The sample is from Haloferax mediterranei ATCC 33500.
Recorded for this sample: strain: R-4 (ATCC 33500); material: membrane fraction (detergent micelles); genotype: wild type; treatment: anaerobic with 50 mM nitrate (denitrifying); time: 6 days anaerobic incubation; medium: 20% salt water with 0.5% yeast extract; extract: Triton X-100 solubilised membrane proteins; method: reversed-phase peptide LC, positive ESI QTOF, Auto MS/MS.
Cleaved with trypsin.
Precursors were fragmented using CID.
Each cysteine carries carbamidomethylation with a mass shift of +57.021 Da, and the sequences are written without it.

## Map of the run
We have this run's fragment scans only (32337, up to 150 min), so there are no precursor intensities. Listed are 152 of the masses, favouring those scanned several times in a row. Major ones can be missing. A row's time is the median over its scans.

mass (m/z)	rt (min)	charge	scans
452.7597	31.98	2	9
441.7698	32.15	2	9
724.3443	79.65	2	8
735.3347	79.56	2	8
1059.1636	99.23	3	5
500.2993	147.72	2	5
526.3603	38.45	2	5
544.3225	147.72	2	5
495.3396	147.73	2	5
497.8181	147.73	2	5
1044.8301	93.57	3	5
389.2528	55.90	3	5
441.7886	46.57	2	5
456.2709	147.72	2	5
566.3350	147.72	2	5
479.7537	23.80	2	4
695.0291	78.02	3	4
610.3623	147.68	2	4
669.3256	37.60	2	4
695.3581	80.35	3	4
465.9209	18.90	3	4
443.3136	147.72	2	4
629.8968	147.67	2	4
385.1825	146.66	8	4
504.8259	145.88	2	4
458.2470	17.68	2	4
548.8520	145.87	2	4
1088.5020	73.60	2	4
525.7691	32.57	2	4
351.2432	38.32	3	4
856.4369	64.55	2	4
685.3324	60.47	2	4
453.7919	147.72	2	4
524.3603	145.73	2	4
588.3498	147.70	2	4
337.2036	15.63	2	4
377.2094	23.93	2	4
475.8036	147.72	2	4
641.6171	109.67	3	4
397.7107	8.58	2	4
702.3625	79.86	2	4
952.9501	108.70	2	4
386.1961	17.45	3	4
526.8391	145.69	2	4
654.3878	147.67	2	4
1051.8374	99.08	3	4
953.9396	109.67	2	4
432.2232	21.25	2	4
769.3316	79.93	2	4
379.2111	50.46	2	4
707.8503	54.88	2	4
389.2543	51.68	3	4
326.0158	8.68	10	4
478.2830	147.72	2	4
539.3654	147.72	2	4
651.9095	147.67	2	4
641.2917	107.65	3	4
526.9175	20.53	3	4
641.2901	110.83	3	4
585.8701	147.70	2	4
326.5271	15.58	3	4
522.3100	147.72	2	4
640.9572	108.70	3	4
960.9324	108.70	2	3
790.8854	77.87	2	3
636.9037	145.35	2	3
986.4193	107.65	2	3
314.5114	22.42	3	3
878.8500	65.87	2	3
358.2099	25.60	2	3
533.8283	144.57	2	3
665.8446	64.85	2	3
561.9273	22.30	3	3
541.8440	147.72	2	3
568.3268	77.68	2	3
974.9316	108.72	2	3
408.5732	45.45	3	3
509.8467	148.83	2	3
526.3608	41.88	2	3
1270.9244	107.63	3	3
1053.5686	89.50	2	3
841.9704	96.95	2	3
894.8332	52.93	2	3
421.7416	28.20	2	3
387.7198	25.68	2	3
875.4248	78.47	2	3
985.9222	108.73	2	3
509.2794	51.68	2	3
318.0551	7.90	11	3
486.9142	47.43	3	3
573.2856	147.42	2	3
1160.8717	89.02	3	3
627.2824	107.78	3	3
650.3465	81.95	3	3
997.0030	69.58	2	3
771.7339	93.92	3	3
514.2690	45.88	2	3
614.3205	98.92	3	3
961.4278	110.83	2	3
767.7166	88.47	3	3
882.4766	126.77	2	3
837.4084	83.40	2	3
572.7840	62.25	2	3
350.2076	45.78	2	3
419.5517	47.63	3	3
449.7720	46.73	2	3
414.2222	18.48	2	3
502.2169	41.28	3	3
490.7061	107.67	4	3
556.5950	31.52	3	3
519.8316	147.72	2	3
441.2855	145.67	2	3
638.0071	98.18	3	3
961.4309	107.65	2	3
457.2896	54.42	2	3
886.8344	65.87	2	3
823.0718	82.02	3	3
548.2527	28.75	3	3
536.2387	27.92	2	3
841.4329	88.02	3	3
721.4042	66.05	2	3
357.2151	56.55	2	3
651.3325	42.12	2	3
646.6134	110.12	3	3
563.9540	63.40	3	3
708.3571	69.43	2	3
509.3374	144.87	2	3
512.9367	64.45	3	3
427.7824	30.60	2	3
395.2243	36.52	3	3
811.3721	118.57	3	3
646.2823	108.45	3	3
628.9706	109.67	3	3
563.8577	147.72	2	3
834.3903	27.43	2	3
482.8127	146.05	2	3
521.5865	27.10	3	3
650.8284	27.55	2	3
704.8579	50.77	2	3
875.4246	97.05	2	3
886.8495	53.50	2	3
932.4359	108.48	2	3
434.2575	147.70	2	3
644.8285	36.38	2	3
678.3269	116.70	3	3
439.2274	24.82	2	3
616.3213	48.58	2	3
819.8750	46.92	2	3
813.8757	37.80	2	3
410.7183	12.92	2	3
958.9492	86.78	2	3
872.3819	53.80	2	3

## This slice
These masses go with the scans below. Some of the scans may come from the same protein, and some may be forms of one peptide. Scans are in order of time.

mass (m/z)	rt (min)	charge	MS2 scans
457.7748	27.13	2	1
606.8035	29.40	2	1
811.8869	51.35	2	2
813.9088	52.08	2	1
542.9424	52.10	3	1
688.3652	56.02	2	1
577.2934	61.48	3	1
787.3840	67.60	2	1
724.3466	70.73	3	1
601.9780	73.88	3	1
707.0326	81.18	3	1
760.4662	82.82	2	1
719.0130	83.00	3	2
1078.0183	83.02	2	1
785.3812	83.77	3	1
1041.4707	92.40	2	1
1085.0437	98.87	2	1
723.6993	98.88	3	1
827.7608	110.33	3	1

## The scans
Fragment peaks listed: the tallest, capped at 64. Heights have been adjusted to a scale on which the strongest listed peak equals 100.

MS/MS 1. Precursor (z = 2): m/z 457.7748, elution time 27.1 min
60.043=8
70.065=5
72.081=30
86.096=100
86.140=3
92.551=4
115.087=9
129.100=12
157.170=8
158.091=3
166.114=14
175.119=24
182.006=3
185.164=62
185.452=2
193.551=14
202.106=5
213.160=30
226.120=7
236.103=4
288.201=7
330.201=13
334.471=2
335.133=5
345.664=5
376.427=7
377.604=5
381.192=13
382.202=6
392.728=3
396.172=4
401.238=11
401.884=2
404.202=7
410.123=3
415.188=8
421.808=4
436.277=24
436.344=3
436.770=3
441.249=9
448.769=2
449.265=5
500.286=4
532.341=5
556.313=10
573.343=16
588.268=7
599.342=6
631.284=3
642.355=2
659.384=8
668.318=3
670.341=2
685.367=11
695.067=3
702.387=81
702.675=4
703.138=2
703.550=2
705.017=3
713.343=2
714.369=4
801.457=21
Top hit: IVENK[Carbamyl]LR
How sure: weak
Also possible: LVELERR (very weak)
Protein: Glycosyl transferase (HFX_1581, I3R4X7), if the peptide is right
Labelled peaks for the leading candidate: 72.081 = imm V | 86.096 = imm L/I | 158.091 = y1-17 | 175.119 = y1 | 185.164 = a2 | 213.160 = b2 | 288.201 = y2 | 401.238 = y6^2 | 448.769 = precursor-18^2 | 449.265 = precursor-17^2 | 556.313 = y4-17 | 573.343 = y4 | 685.367 = y5-17 | 702.387 = y5 | 801.457 = y6

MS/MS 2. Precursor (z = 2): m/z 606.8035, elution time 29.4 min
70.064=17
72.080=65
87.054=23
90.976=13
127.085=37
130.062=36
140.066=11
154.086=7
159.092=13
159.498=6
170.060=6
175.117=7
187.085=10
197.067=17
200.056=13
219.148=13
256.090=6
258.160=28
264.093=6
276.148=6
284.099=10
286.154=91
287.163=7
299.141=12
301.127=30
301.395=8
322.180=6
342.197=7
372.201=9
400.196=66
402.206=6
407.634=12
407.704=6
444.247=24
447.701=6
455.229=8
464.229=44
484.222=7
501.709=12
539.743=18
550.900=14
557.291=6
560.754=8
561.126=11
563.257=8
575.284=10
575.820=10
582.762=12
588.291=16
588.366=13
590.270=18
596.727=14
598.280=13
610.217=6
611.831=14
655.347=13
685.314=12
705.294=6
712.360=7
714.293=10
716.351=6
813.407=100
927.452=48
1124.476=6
Top hit: VWNPQGSPAEK
How sure: very strong
Protein: Glycosyl transferase (HFX_1581, I3R4X7)
Labelled peaks: 70.064 = imm P | 72.080 = imm V | 87.054 = imm N | 159.092 = imm W | 258.160 = a2 | 286.154 = b2 | 301.127 = internal-WN | 372.201 = a3 | 400.196 = b3 | 444.247 = y4 | 455.229 = y9-18^2 | 464.229 = y9^2 | 588.291 = y6 | 716.351 = y7 | 813.407 = y8 | 927.452 = y9

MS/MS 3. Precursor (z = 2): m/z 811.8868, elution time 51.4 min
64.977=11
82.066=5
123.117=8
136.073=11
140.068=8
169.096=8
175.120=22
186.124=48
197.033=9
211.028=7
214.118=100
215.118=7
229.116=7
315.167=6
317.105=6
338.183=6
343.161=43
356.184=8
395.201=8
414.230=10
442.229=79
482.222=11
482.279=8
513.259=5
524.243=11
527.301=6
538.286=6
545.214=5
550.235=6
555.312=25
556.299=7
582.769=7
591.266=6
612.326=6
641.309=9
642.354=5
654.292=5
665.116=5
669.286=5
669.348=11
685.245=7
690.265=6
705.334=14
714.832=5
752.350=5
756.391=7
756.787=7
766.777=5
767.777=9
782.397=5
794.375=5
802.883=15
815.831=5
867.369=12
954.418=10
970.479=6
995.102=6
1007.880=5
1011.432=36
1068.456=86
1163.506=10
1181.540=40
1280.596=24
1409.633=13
Top hit: NVEVLGGSDVEEGYR
How sure: very strong
Protein: Glycosyl transferase (HFX_1581, I3R4X7)
Labelled peaks: 136.073 = imm Y | 175.120 = y1 | 186.124 = a2 | 214.118 = b2 | 229.116 = internal-VE | 315.167 = a3 | 317.105 = internal-GGSD | 338.183 = y2 | 343.161 = b3 | 395.201 = y3 | 414.230 = a4 | 442.229 = b4 | 524.243 = y4 | 538.286 = b5-17 | 555.312 = b5 | 582.769 = y11-17^2 | 591.266 = y11^2 | 612.326 = b6 | 669.348 = b7 | 705.334 = y13^2 | 752.350 = y6 | 756.391 = b8 | 802.883 = precursor-18^2 | 867.369 = y7 | 954.418 = y8 | 970.479 = b10 | 1011.432 = y9 | 1068.456 = y10 | 1163.506 = y11-18 | 1181.540 = y11 | 1280.596 = y12 | 1409.633 = y13

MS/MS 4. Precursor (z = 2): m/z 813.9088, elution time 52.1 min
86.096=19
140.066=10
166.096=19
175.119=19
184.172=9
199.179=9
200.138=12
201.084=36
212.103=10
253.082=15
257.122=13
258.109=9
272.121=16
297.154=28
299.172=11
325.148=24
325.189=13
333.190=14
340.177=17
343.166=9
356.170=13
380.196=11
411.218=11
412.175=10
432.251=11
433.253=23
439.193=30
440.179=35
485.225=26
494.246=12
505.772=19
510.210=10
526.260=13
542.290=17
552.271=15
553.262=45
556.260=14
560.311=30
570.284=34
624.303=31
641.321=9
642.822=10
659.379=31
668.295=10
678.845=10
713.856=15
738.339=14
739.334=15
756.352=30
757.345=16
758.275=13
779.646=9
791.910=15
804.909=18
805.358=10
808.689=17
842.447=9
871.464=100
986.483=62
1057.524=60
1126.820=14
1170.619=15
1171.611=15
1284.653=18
Top hit: EAAANLADPDVGAVTGR
How sure: very strong
Protein: Glycosyl transferase (HFX_1581, I3R4X7)
Labelled peaks: 86.096 = imm L/I | 175.119 = y1 | 201.084 = b2 | 257.122 = internal-AAN | 272.121 = b3 | 299.172 = internal-ANL | 325.148 = b4-18 | 333.190 = y3 | 343.166 = b4 | 432.251 = y4 | 439.193 = b5-18 | 440.179 = b5-17 | 485.225 = y10-17^2 | 542.290 = a6 | 552.271 = b6-18 | 553.262 = b6-17 | 560.311 = y6 | 570.284 = b6 | 624.303 = b7-17 | 641.321 = b7 | 642.822 = y13^2 | 659.379 = y7 | 713.856 = y15^2 | 738.339 = b8-18 | 739.334 = b8-17 | 756.352 = b8 | 804.909 = precursor-18^2 | 871.464 = y9 | 986.483 = y10 | 1057.524 = y11 | 1170.619 = y12 | 1284.653 = y13

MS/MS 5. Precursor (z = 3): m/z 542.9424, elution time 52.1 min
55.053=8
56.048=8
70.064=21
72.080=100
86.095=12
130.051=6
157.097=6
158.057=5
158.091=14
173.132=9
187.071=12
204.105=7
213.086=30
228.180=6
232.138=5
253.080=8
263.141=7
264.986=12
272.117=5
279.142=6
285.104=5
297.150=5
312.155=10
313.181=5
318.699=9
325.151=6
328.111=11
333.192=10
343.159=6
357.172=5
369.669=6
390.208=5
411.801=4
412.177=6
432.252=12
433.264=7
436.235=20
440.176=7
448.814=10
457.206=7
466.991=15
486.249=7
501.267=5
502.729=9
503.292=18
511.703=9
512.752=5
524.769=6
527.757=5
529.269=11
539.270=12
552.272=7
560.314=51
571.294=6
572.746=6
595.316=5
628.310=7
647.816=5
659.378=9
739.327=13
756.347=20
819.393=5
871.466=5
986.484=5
Same neutral mass as scan 4, at another charge and at about the same time. Recurring here: scan 4's b4, b8, y3, y4, y6, y7, y9 and y10.
Top hit: EAAANLADPDVGAVTGR
How sure: very strong
Protein: Glycosyl transferase (HFX_1581, I3R4X7)
Labelled peaks: 70.064 = imm P | 72.080 = imm V | 86.095 = imm L/I | 157.097 = internal-VG | 158.091 = y1-17 | 187.071 = internal-AD | 213.086 = internal-DP | 232.138 = y2 | 312.155 = internal-PDV | 325.151 = b4-18 | 328.111 = internal-DPD | 333.192 = y3 | 343.159 = b4 | 432.252 = y4 | 436.235 = y9^2 | 440.176 = b5-17 | 457.206 = b5 | 503.292 = y5 | 529.269 = y11^2 | 552.272 = b6-18 | 560.314 = y6 | 659.378 = y7 | 739.327 = b8-17 | 756.347 = b8 | 871.466 = y9 | 986.484 = y10

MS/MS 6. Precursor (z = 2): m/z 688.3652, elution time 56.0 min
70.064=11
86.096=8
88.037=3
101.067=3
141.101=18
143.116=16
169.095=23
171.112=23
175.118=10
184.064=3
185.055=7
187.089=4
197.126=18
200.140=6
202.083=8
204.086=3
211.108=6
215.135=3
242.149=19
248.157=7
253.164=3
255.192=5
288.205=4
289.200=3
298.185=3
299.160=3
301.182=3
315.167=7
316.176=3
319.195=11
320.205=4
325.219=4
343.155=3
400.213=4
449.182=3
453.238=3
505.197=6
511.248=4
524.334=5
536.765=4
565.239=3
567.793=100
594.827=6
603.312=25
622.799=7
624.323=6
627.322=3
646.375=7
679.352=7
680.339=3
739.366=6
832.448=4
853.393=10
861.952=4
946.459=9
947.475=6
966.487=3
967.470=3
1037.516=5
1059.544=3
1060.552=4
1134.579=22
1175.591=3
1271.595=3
Top hit: GLAPALNDAYAATK
How sure: very strong
Protein: Glycosyl transferase (HFX_1581, I3R4X7)
Labelled peaks: 70.064 = imm P | 86.096 = imm L/I | 141.101 = internal-AP-28 | 143.116 = a2 | 169.095 = internal-AP | 171.112 = b2 | 242.149 = b3 | 248.157 = y2 | 301.182 = y3-18 | 319.195 = y3 | 511.248 = internal-PALND | 567.793 = y11^2 | 603.312 = y12^2 | 624.323 = y6 | 679.352 = precursor-18^2 | 739.366 = y7 | 853.393 = y8 | 966.487 = y9 | 1037.516 = y10 | 1134.579 = y11

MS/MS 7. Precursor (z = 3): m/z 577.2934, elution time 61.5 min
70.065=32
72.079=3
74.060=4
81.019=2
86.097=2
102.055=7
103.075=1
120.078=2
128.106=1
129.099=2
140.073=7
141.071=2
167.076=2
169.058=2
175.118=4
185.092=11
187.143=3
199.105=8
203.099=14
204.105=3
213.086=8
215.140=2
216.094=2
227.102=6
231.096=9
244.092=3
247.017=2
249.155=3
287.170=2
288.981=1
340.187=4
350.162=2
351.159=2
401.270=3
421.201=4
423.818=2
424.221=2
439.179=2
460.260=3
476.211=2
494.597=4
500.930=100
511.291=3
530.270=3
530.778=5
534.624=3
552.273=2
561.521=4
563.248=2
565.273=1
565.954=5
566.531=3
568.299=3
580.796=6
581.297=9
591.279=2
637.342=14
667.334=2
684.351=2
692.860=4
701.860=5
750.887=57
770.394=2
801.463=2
Top hit: ETPELTLLEEDERR
How sure: very strong
Protein: Glycosyl transferase (HFX_1581, I3R4X7)
Labelled peaks: 70.065 = imm P | 74.060 = imm T | 86.097 = imm L/I | 102.055 = a1 | 175.118 = y1 | 203.099 = a2 | 204.105 = a2 13C | 213.086 = b2-18 | 231.096 = b2 | 340.187 = internal-PEL | 439.179 = b4-18 | 460.260 = y3 | 530.270 = y8^2 | 580.796 = y9^2 | 581.297 = y9^2 13C | 637.342 = y10^2 | 692.860 = y11-18^2 | 701.860 = y11^2

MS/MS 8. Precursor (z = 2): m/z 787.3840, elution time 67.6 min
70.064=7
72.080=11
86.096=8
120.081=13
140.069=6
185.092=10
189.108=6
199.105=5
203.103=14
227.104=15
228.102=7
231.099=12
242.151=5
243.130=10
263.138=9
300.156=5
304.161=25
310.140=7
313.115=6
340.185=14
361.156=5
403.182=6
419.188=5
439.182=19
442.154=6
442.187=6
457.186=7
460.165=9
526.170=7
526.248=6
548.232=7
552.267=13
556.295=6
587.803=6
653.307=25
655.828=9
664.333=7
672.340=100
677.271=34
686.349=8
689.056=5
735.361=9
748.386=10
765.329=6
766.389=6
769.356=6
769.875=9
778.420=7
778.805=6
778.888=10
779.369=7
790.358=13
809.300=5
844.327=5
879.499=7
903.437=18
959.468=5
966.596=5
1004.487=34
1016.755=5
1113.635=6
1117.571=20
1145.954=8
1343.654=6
Top hit: ETPELTLLEEDER
How sure: very strong
Protein: Glycosyl transferase (HFX_1581, I3R4X7)
Labelled peaks: 70.064 = imm P | 86.096 = imm L/I | 203.103 = a2 | 227.104 = internal-PE | 231.099 = b2 | 300.156 = a3 | 304.161 = y2 | 310.140 = b3-18 | 340.185 = internal-PEL | 419.188 = y3 | 439.182 = b4-18 | 457.186 = b4 | 548.232 = y4 | 552.267 = b5-18 | 653.307 = b6-18 | 672.340 = y11^2 | 677.271 = y5 | 766.389 = b7-18 | 790.358 = y6 | 903.437 = y7 | 1004.487 = y8 | 1117.571 = y9 | 1343.654 = y11

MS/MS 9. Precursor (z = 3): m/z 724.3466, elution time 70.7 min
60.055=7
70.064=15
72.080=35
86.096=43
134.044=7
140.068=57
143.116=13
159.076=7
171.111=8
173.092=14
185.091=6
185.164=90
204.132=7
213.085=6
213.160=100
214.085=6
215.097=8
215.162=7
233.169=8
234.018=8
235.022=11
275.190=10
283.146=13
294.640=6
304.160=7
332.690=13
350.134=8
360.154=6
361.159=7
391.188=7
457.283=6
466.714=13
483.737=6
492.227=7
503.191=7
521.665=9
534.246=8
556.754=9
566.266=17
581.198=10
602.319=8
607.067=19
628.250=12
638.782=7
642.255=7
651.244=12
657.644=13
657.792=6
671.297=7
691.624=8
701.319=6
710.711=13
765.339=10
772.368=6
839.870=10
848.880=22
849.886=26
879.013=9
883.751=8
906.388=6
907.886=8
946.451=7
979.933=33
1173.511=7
Top hit: VIFDPAVQYM[Oxidation]EASHSEFGK
How sure: weak
Protein: Glycosyl transferase (HFX_1581, I3R4X7), if the peptide is right
Labelled peaks: 70.064 = imm P | 72.080 = imm V | 86.096 = imm L/I | 143.116 = internal-AV-28 | 159.076 = internal-AS | 171.111 = internal-AV | 185.091 = internal-DP-28 | 185.164 = a2 | 204.132 = y2 | 213.085 = internal-DP | 213.160 = b2 | 360.154 = internal-FDP | 642.255 = y11-18^2 | 839.870 = y15-18^2 | 848.880 = y15^2 | 906.388 = y16^2 | 979.933 = y17^2

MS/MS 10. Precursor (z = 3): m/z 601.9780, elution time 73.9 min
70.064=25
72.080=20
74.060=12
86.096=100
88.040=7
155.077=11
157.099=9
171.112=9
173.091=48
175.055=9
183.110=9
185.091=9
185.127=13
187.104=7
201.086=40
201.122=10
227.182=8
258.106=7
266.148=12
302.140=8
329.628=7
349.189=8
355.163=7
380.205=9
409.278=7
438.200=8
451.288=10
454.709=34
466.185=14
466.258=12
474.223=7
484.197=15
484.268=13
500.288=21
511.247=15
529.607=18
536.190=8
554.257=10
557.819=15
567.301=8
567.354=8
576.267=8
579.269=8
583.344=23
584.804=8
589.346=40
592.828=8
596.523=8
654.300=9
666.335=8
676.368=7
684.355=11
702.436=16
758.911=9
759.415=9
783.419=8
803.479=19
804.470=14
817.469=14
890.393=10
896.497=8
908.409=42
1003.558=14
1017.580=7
Top hit: AEPSVSIVLPTYNEER
How sure: strong
Protein: Glycosyl transferase (HFX_1581, I3R4X7)
Labelled peaks: 70.064 = imm P | 72.080 = imm V | 74.060 = imm T | 86.096 = imm L/I | 173.091 = a2 | 201.086 = b2 | 454.709 = y7^2 | 511.247 = y8^2 | 583.344 = internal-PSVSIV | 666.335 = b7-18 | 684.355 = b7 | 783.419 = b8 | 890.393 = y7-18 | 896.497 = b9 | 908.409 = y7

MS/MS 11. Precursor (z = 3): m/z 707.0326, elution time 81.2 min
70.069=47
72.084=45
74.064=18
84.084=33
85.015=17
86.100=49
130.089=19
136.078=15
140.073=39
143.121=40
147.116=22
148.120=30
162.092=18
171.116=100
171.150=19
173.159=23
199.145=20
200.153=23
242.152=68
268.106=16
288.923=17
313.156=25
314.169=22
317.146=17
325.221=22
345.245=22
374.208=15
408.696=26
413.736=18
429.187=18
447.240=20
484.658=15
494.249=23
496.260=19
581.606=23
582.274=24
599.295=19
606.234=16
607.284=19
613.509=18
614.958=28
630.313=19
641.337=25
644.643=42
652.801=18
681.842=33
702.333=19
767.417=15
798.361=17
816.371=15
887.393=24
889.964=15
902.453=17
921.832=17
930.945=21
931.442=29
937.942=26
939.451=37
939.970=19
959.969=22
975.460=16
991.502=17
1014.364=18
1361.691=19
Top hit: none found

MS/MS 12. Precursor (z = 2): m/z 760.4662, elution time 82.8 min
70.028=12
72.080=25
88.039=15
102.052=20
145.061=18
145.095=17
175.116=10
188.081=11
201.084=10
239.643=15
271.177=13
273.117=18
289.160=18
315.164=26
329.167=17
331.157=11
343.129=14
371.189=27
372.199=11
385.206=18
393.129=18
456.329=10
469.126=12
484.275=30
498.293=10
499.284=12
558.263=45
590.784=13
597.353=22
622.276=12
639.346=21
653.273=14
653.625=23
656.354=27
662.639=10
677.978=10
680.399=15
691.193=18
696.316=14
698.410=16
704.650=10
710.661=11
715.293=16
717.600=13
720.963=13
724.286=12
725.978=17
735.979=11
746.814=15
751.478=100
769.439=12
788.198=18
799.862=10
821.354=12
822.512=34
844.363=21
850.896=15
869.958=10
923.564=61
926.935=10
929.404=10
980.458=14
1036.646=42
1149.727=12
Top hit: VAEAILTAPVPVIAR
How sure: strong
Protein: Enoyl-CoA hydratase (paaG, I3RB91)
Labelled peaks: 72.080 = imm V | 175.116 = y1 | 371.189 = b4 | 385.206 = internal-AEAI | 484.275 = b5 | 597.353 = b6 | 680.399 = b7-18 | 698.410 = b7 | 751.478 = y7 | 769.439 = b8 | 822.512 = y8 | 923.564 = y9 | 1036.646 = y10 | 1149.727 = y11

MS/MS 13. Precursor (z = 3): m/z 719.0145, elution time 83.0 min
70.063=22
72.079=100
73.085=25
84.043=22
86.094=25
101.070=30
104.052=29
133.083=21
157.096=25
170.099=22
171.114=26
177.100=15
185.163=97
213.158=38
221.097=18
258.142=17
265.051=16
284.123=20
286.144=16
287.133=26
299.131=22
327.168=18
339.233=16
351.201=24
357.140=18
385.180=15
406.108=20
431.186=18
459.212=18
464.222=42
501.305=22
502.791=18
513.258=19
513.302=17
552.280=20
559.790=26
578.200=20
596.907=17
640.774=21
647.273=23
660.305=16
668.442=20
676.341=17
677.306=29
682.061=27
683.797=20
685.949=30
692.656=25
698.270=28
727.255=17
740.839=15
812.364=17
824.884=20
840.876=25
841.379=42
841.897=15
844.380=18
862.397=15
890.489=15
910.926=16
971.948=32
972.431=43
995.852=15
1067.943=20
Top hit: VIFDPAVQYMEASHSEFGK
How sure: weak
Protein: Glycosyl transferase (HFX_1581, I3R4X7), if the peptide is right
Labelled peaks: 70.063 = imm P | 72.079 = imm V | 84.043 = imm E-18 | 86.094 = imm L/I | 101.070 = imm Q | 104.052 = imm M | 185.163 = a2 | 213.158 = b2 | 284.123 = internal-DPA | 351.201 = y3 | 431.186 = internal-FDPA | 840.876 = y15^2 | 841.379 = y15^2 13C | 844.380 = y8-18 | 862.397 = y8 | 971.948 = y17^2

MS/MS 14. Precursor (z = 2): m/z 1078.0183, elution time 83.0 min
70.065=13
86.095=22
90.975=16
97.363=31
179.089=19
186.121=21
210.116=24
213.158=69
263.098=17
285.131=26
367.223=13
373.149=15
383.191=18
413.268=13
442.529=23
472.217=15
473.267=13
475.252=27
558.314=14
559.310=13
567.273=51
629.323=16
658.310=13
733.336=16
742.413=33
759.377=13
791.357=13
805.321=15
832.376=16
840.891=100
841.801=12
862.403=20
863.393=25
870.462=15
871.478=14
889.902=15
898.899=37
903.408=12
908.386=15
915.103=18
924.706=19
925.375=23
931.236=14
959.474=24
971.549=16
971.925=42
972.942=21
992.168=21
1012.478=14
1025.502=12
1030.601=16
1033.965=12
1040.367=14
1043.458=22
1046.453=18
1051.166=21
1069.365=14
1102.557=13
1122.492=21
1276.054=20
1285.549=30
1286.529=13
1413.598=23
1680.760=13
Top hit: VIFDPAVQYMEASHSEFGK
How sure: strong
Protein: Glycosyl transferase (HFX_1581, I3R4X7)
Labelled peaks: 70.065 = imm P | 86.095 = imm L/I | 186.121 = y2-18 | 213.158 = b2 | 383.191 = internal-DPAV | 475.252 = b4 | 567.273 = y5 | 742.413 = b7 | 791.357 = y7 | 832.376 = y15-17^2 | 840.891 = y15^2 | 862.403 = y8 | 870.462 = b8 | 889.902 = y16-17^2 | 971.925 = y17^2 | 1122.492 = y10 | 1285.549 = y11 | 1413.598 = y12 | 1680.760 = y15

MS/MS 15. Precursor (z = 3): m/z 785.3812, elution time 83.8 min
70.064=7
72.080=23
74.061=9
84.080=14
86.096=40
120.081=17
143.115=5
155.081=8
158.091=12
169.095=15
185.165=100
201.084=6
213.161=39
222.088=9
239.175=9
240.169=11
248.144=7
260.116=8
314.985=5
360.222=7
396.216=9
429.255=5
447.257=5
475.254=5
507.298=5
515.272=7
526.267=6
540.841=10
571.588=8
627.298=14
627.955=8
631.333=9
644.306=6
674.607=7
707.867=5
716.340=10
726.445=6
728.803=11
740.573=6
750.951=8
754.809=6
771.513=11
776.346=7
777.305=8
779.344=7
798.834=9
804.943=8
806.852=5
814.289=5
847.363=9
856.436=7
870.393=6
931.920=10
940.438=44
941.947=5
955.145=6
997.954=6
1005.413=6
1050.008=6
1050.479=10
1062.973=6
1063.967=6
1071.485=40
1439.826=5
Top hit: unknown

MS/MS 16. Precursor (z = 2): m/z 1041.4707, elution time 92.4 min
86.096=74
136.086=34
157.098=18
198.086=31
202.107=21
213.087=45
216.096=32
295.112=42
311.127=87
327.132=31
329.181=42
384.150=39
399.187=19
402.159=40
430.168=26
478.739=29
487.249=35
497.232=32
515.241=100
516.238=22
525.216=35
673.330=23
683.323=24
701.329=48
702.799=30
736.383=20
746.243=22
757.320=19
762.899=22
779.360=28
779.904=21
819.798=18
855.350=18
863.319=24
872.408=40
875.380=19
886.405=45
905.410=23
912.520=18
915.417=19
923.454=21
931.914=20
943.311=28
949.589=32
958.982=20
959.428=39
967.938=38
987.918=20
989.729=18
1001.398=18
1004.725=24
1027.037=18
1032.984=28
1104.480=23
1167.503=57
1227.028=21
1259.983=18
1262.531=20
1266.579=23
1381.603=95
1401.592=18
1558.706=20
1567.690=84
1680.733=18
Top hit: GEGSAIWDVDEELRDVYE
How sure: very strong
Protein: Glycosyl transferase (HFX_1581, I3R4X7)
Labelled peaks: 86.096 = imm L/I | 216.096 = a3 | 311.127 = y2 | 329.181 = internal-GSAI | 384.150 = b5-18 | 402.159 = b5 | 487.249 = a6 | 497.232 = b6-18 | 515.241 = b6 | 525.216 = y4 | 673.330 = a7 | 701.329 = b7 | 779.360 = b14^2 | 886.405 = b16^2 | 915.417 = b9 | 923.454 = y7 | 959.428 = b17-17^2 | 967.938 = b17^2 | 1167.503 = y9 | 1266.579 = y10 | 1381.603 = y11 | 1567.690 = y12

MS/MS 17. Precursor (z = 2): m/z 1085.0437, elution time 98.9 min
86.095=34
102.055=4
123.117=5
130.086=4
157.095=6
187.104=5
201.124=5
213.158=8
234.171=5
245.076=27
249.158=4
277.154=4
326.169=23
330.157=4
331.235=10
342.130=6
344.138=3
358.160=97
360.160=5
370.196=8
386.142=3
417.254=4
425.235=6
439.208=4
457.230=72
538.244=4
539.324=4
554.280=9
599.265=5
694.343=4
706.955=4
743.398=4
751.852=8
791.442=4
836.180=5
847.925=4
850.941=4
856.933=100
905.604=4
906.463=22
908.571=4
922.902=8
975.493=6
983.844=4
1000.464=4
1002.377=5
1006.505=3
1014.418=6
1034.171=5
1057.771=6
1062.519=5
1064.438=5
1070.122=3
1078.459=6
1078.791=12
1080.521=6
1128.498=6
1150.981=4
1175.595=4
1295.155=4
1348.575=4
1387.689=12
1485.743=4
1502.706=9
Top hit: DEIVPIDPDSIADDTELALK
How sure: strong
Protein: Glycosyl transferase (HFX_1581, I3R4X7)
Labelled peaks: 86.095 = imm L/I | 102.055 = imm E | 130.086 = y1-17 | 201.124 = internal-SI | 213.158 = internal-IV | 245.076 = b2 | 326.169 = internal-PID | 331.235 = y3 | 358.160 = b3 | 425.235 = internal-VPID | 457.230 = b4 | 554.280 = b5 | 599.265 = internal-PDSIAD | 694.343 = y13^2 | 751.852 = y14^2 | 847.925 = y16-18^2 | 856.933 = y16^2 | 906.463 = y17^2 | 975.493 = y9 | 1175.595 = y11 | 1387.689 = y13 | 1502.706 = y14

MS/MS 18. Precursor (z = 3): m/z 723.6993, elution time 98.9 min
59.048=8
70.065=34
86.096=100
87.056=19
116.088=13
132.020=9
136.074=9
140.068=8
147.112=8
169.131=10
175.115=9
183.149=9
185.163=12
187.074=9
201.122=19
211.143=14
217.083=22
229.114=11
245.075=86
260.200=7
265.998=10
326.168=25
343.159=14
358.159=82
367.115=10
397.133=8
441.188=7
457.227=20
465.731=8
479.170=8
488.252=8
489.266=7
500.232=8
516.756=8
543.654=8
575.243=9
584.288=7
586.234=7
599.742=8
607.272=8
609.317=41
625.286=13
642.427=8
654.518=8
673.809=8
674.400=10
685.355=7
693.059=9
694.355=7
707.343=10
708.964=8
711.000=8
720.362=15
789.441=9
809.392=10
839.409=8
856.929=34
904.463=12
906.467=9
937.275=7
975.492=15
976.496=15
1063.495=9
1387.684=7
The same neutral mass as scan 17, at another charge and at about the same time. Shared peaks include that scan's b2, b3, b4, y9, y13, y13^2, y16^2 and y17^2.
Top hit: DEIVPIDPDSIADDTELALK
How sure: very strong
Protein: Glycosyl transferase (HFX_1581, I3R4X7)
Labelled peaks: 70.065 = imm P | 86.096 = imm L/I | 147.112 = y1 | 183.149 = internal-PI-28 | 201.122 = internal-SI | 211.143 = internal-PI | 217.083 = a2 | 245.075 = b2 | 260.200 = y2 | 326.168 = internal-PID | 358.159 = b3 | 457.227 = b4 | 488.252 = y9^2 | 674.400 = y6 | 685.355 = y13-18^2 | 694.355 = y13^2 | 789.441 = y7 | 856.929 = y16^2 | 904.463 = y8 | 906.467 = y17^2 | 975.492 = y9 | 976.496 = y9 13C | 1063.495 = b10-18 | 1387.684 = y13

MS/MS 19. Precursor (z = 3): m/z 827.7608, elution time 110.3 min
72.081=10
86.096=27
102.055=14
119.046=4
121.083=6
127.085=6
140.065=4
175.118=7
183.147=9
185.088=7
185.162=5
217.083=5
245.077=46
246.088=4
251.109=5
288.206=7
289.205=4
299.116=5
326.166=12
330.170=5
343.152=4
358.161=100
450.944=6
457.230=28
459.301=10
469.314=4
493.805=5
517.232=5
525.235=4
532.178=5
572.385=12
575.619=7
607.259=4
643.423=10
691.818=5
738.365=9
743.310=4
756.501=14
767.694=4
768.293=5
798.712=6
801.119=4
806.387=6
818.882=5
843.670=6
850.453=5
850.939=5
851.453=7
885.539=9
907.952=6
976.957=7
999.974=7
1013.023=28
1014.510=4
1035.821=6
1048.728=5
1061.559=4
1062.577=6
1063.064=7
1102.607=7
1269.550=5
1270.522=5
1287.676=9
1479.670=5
Against scan 18, this peptide measures about 312.18 Da heavier. The peaks in common include scan 18's b2, b3 and b4. Shifted by that mass, divided by the ion's charge: that scan's y1 to 459.301 (y3 here), y2 to 572.385 (y4 here), y9 to 1287.676 (y11 here), y13^2 to 850.453 (y15^2 here), y16^2 to 1013.023 (y18^2 here).
Top hit: DEIVPIDPDSIADDTELALK[Carbamyl]IR
How sure: moderate
Protein: Glycosyl transferase (HFX_1581, I3R4X7), if the peptide is right
Labelled peaks: 72.081 = imm V | 86.096 = imm L/I | 102.055 = imm E | 175.118 = y1 | 217.083 = a2 | 245.077 = b2 | 288.206 = y2 | 330.170 = a3 | 358.161 = b3 | 457.230 = b4 | 459.301 = y3 | 469.314 = internal-LALK[Carbamyl] | 493.805 = y8^2 | 572.385 = y4 | 643.423 = y5 | 756.501 = y6 | 850.453 = y15^2 | 885.539 = y7 | 907.952 = y16^2 | 1013.023 = y18^2 | 1062.577 = y19^2 | 1287.676 = y11

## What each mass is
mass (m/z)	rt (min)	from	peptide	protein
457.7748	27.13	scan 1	IVENK[Carbamyl]LR (uncertain)	Glycosyl transferase (I3R4X7), if the peptide is right
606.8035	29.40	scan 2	VWNPQGSPAEK	Glycosyl transferase (I3R4X7)
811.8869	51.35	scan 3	NVEVLGGSDVEEGYR	Glycosyl transferase (I3R4X7)
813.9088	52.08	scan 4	EAAANLADPDVGAVTGR	Glycosyl transferase (I3R4X7)
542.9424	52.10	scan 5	EAAANLADPDVGAVTGR	Glycosyl transferase (I3R4X7)
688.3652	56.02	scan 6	GLAPALNDAYAATK	Glycosyl transferase (I3R4X7)
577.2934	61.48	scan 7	ETPELTLLEEDERR	Glycosyl transferase (I3R4X7)
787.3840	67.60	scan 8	ETPELTLLEEDER	Glycosyl transferase (I3R4X7)
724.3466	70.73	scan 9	VIFDPAVQYM[Oxidation]EASHSEFGK (uncertain)	Glycosyl transferase (I3R4X7), if the peptide is right
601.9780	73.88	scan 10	AEPSVSIVLPTYNEER	Glycosyl transferase (I3R4X7)
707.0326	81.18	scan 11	not assigned	-
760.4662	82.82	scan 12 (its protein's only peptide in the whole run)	VAEAILTAPVPVIAR	paaG (rests on one peptide)
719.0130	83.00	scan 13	VIFDPAVQYMEASHSEFGK (uncertain)	Glycosyl transferase (I3R4X7), if the peptide is right
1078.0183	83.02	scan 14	VIFDPAVQYMEASHSEFGK	Glycosyl transferase (I3R4X7)
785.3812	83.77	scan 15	not assigned	-
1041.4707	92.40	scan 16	GEGSAIWDVDEELRDVYE	Glycosyl transferase (I3R4X7)
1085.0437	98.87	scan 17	DEIVPIDPDSIADDTELALK	Glycosyl transferase (I3R4X7)
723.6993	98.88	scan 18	DEIVPIDPDSIADDTELALK	Glycosyl transferase (I3R4X7)
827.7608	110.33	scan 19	DEIVPIDPDSIADDTELALK[Carbamyl]IR (uncertain)	Glycosyl transferase (I3R4X7), if the peptide is right

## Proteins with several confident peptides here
- Scans 2, 3, 4, 5, 6, 7, 8, 10, 14, 16, 17 and 18: 10 peptides of Glycosyl transferase (HFX_1581, I3R4X7). These scans cover residues 32-42, 45-60, 103-130, 150-181, 210-229, 237-255 and 367-384 of its 384 residues. Scans 1, 9, 13 and 19 may belong here too.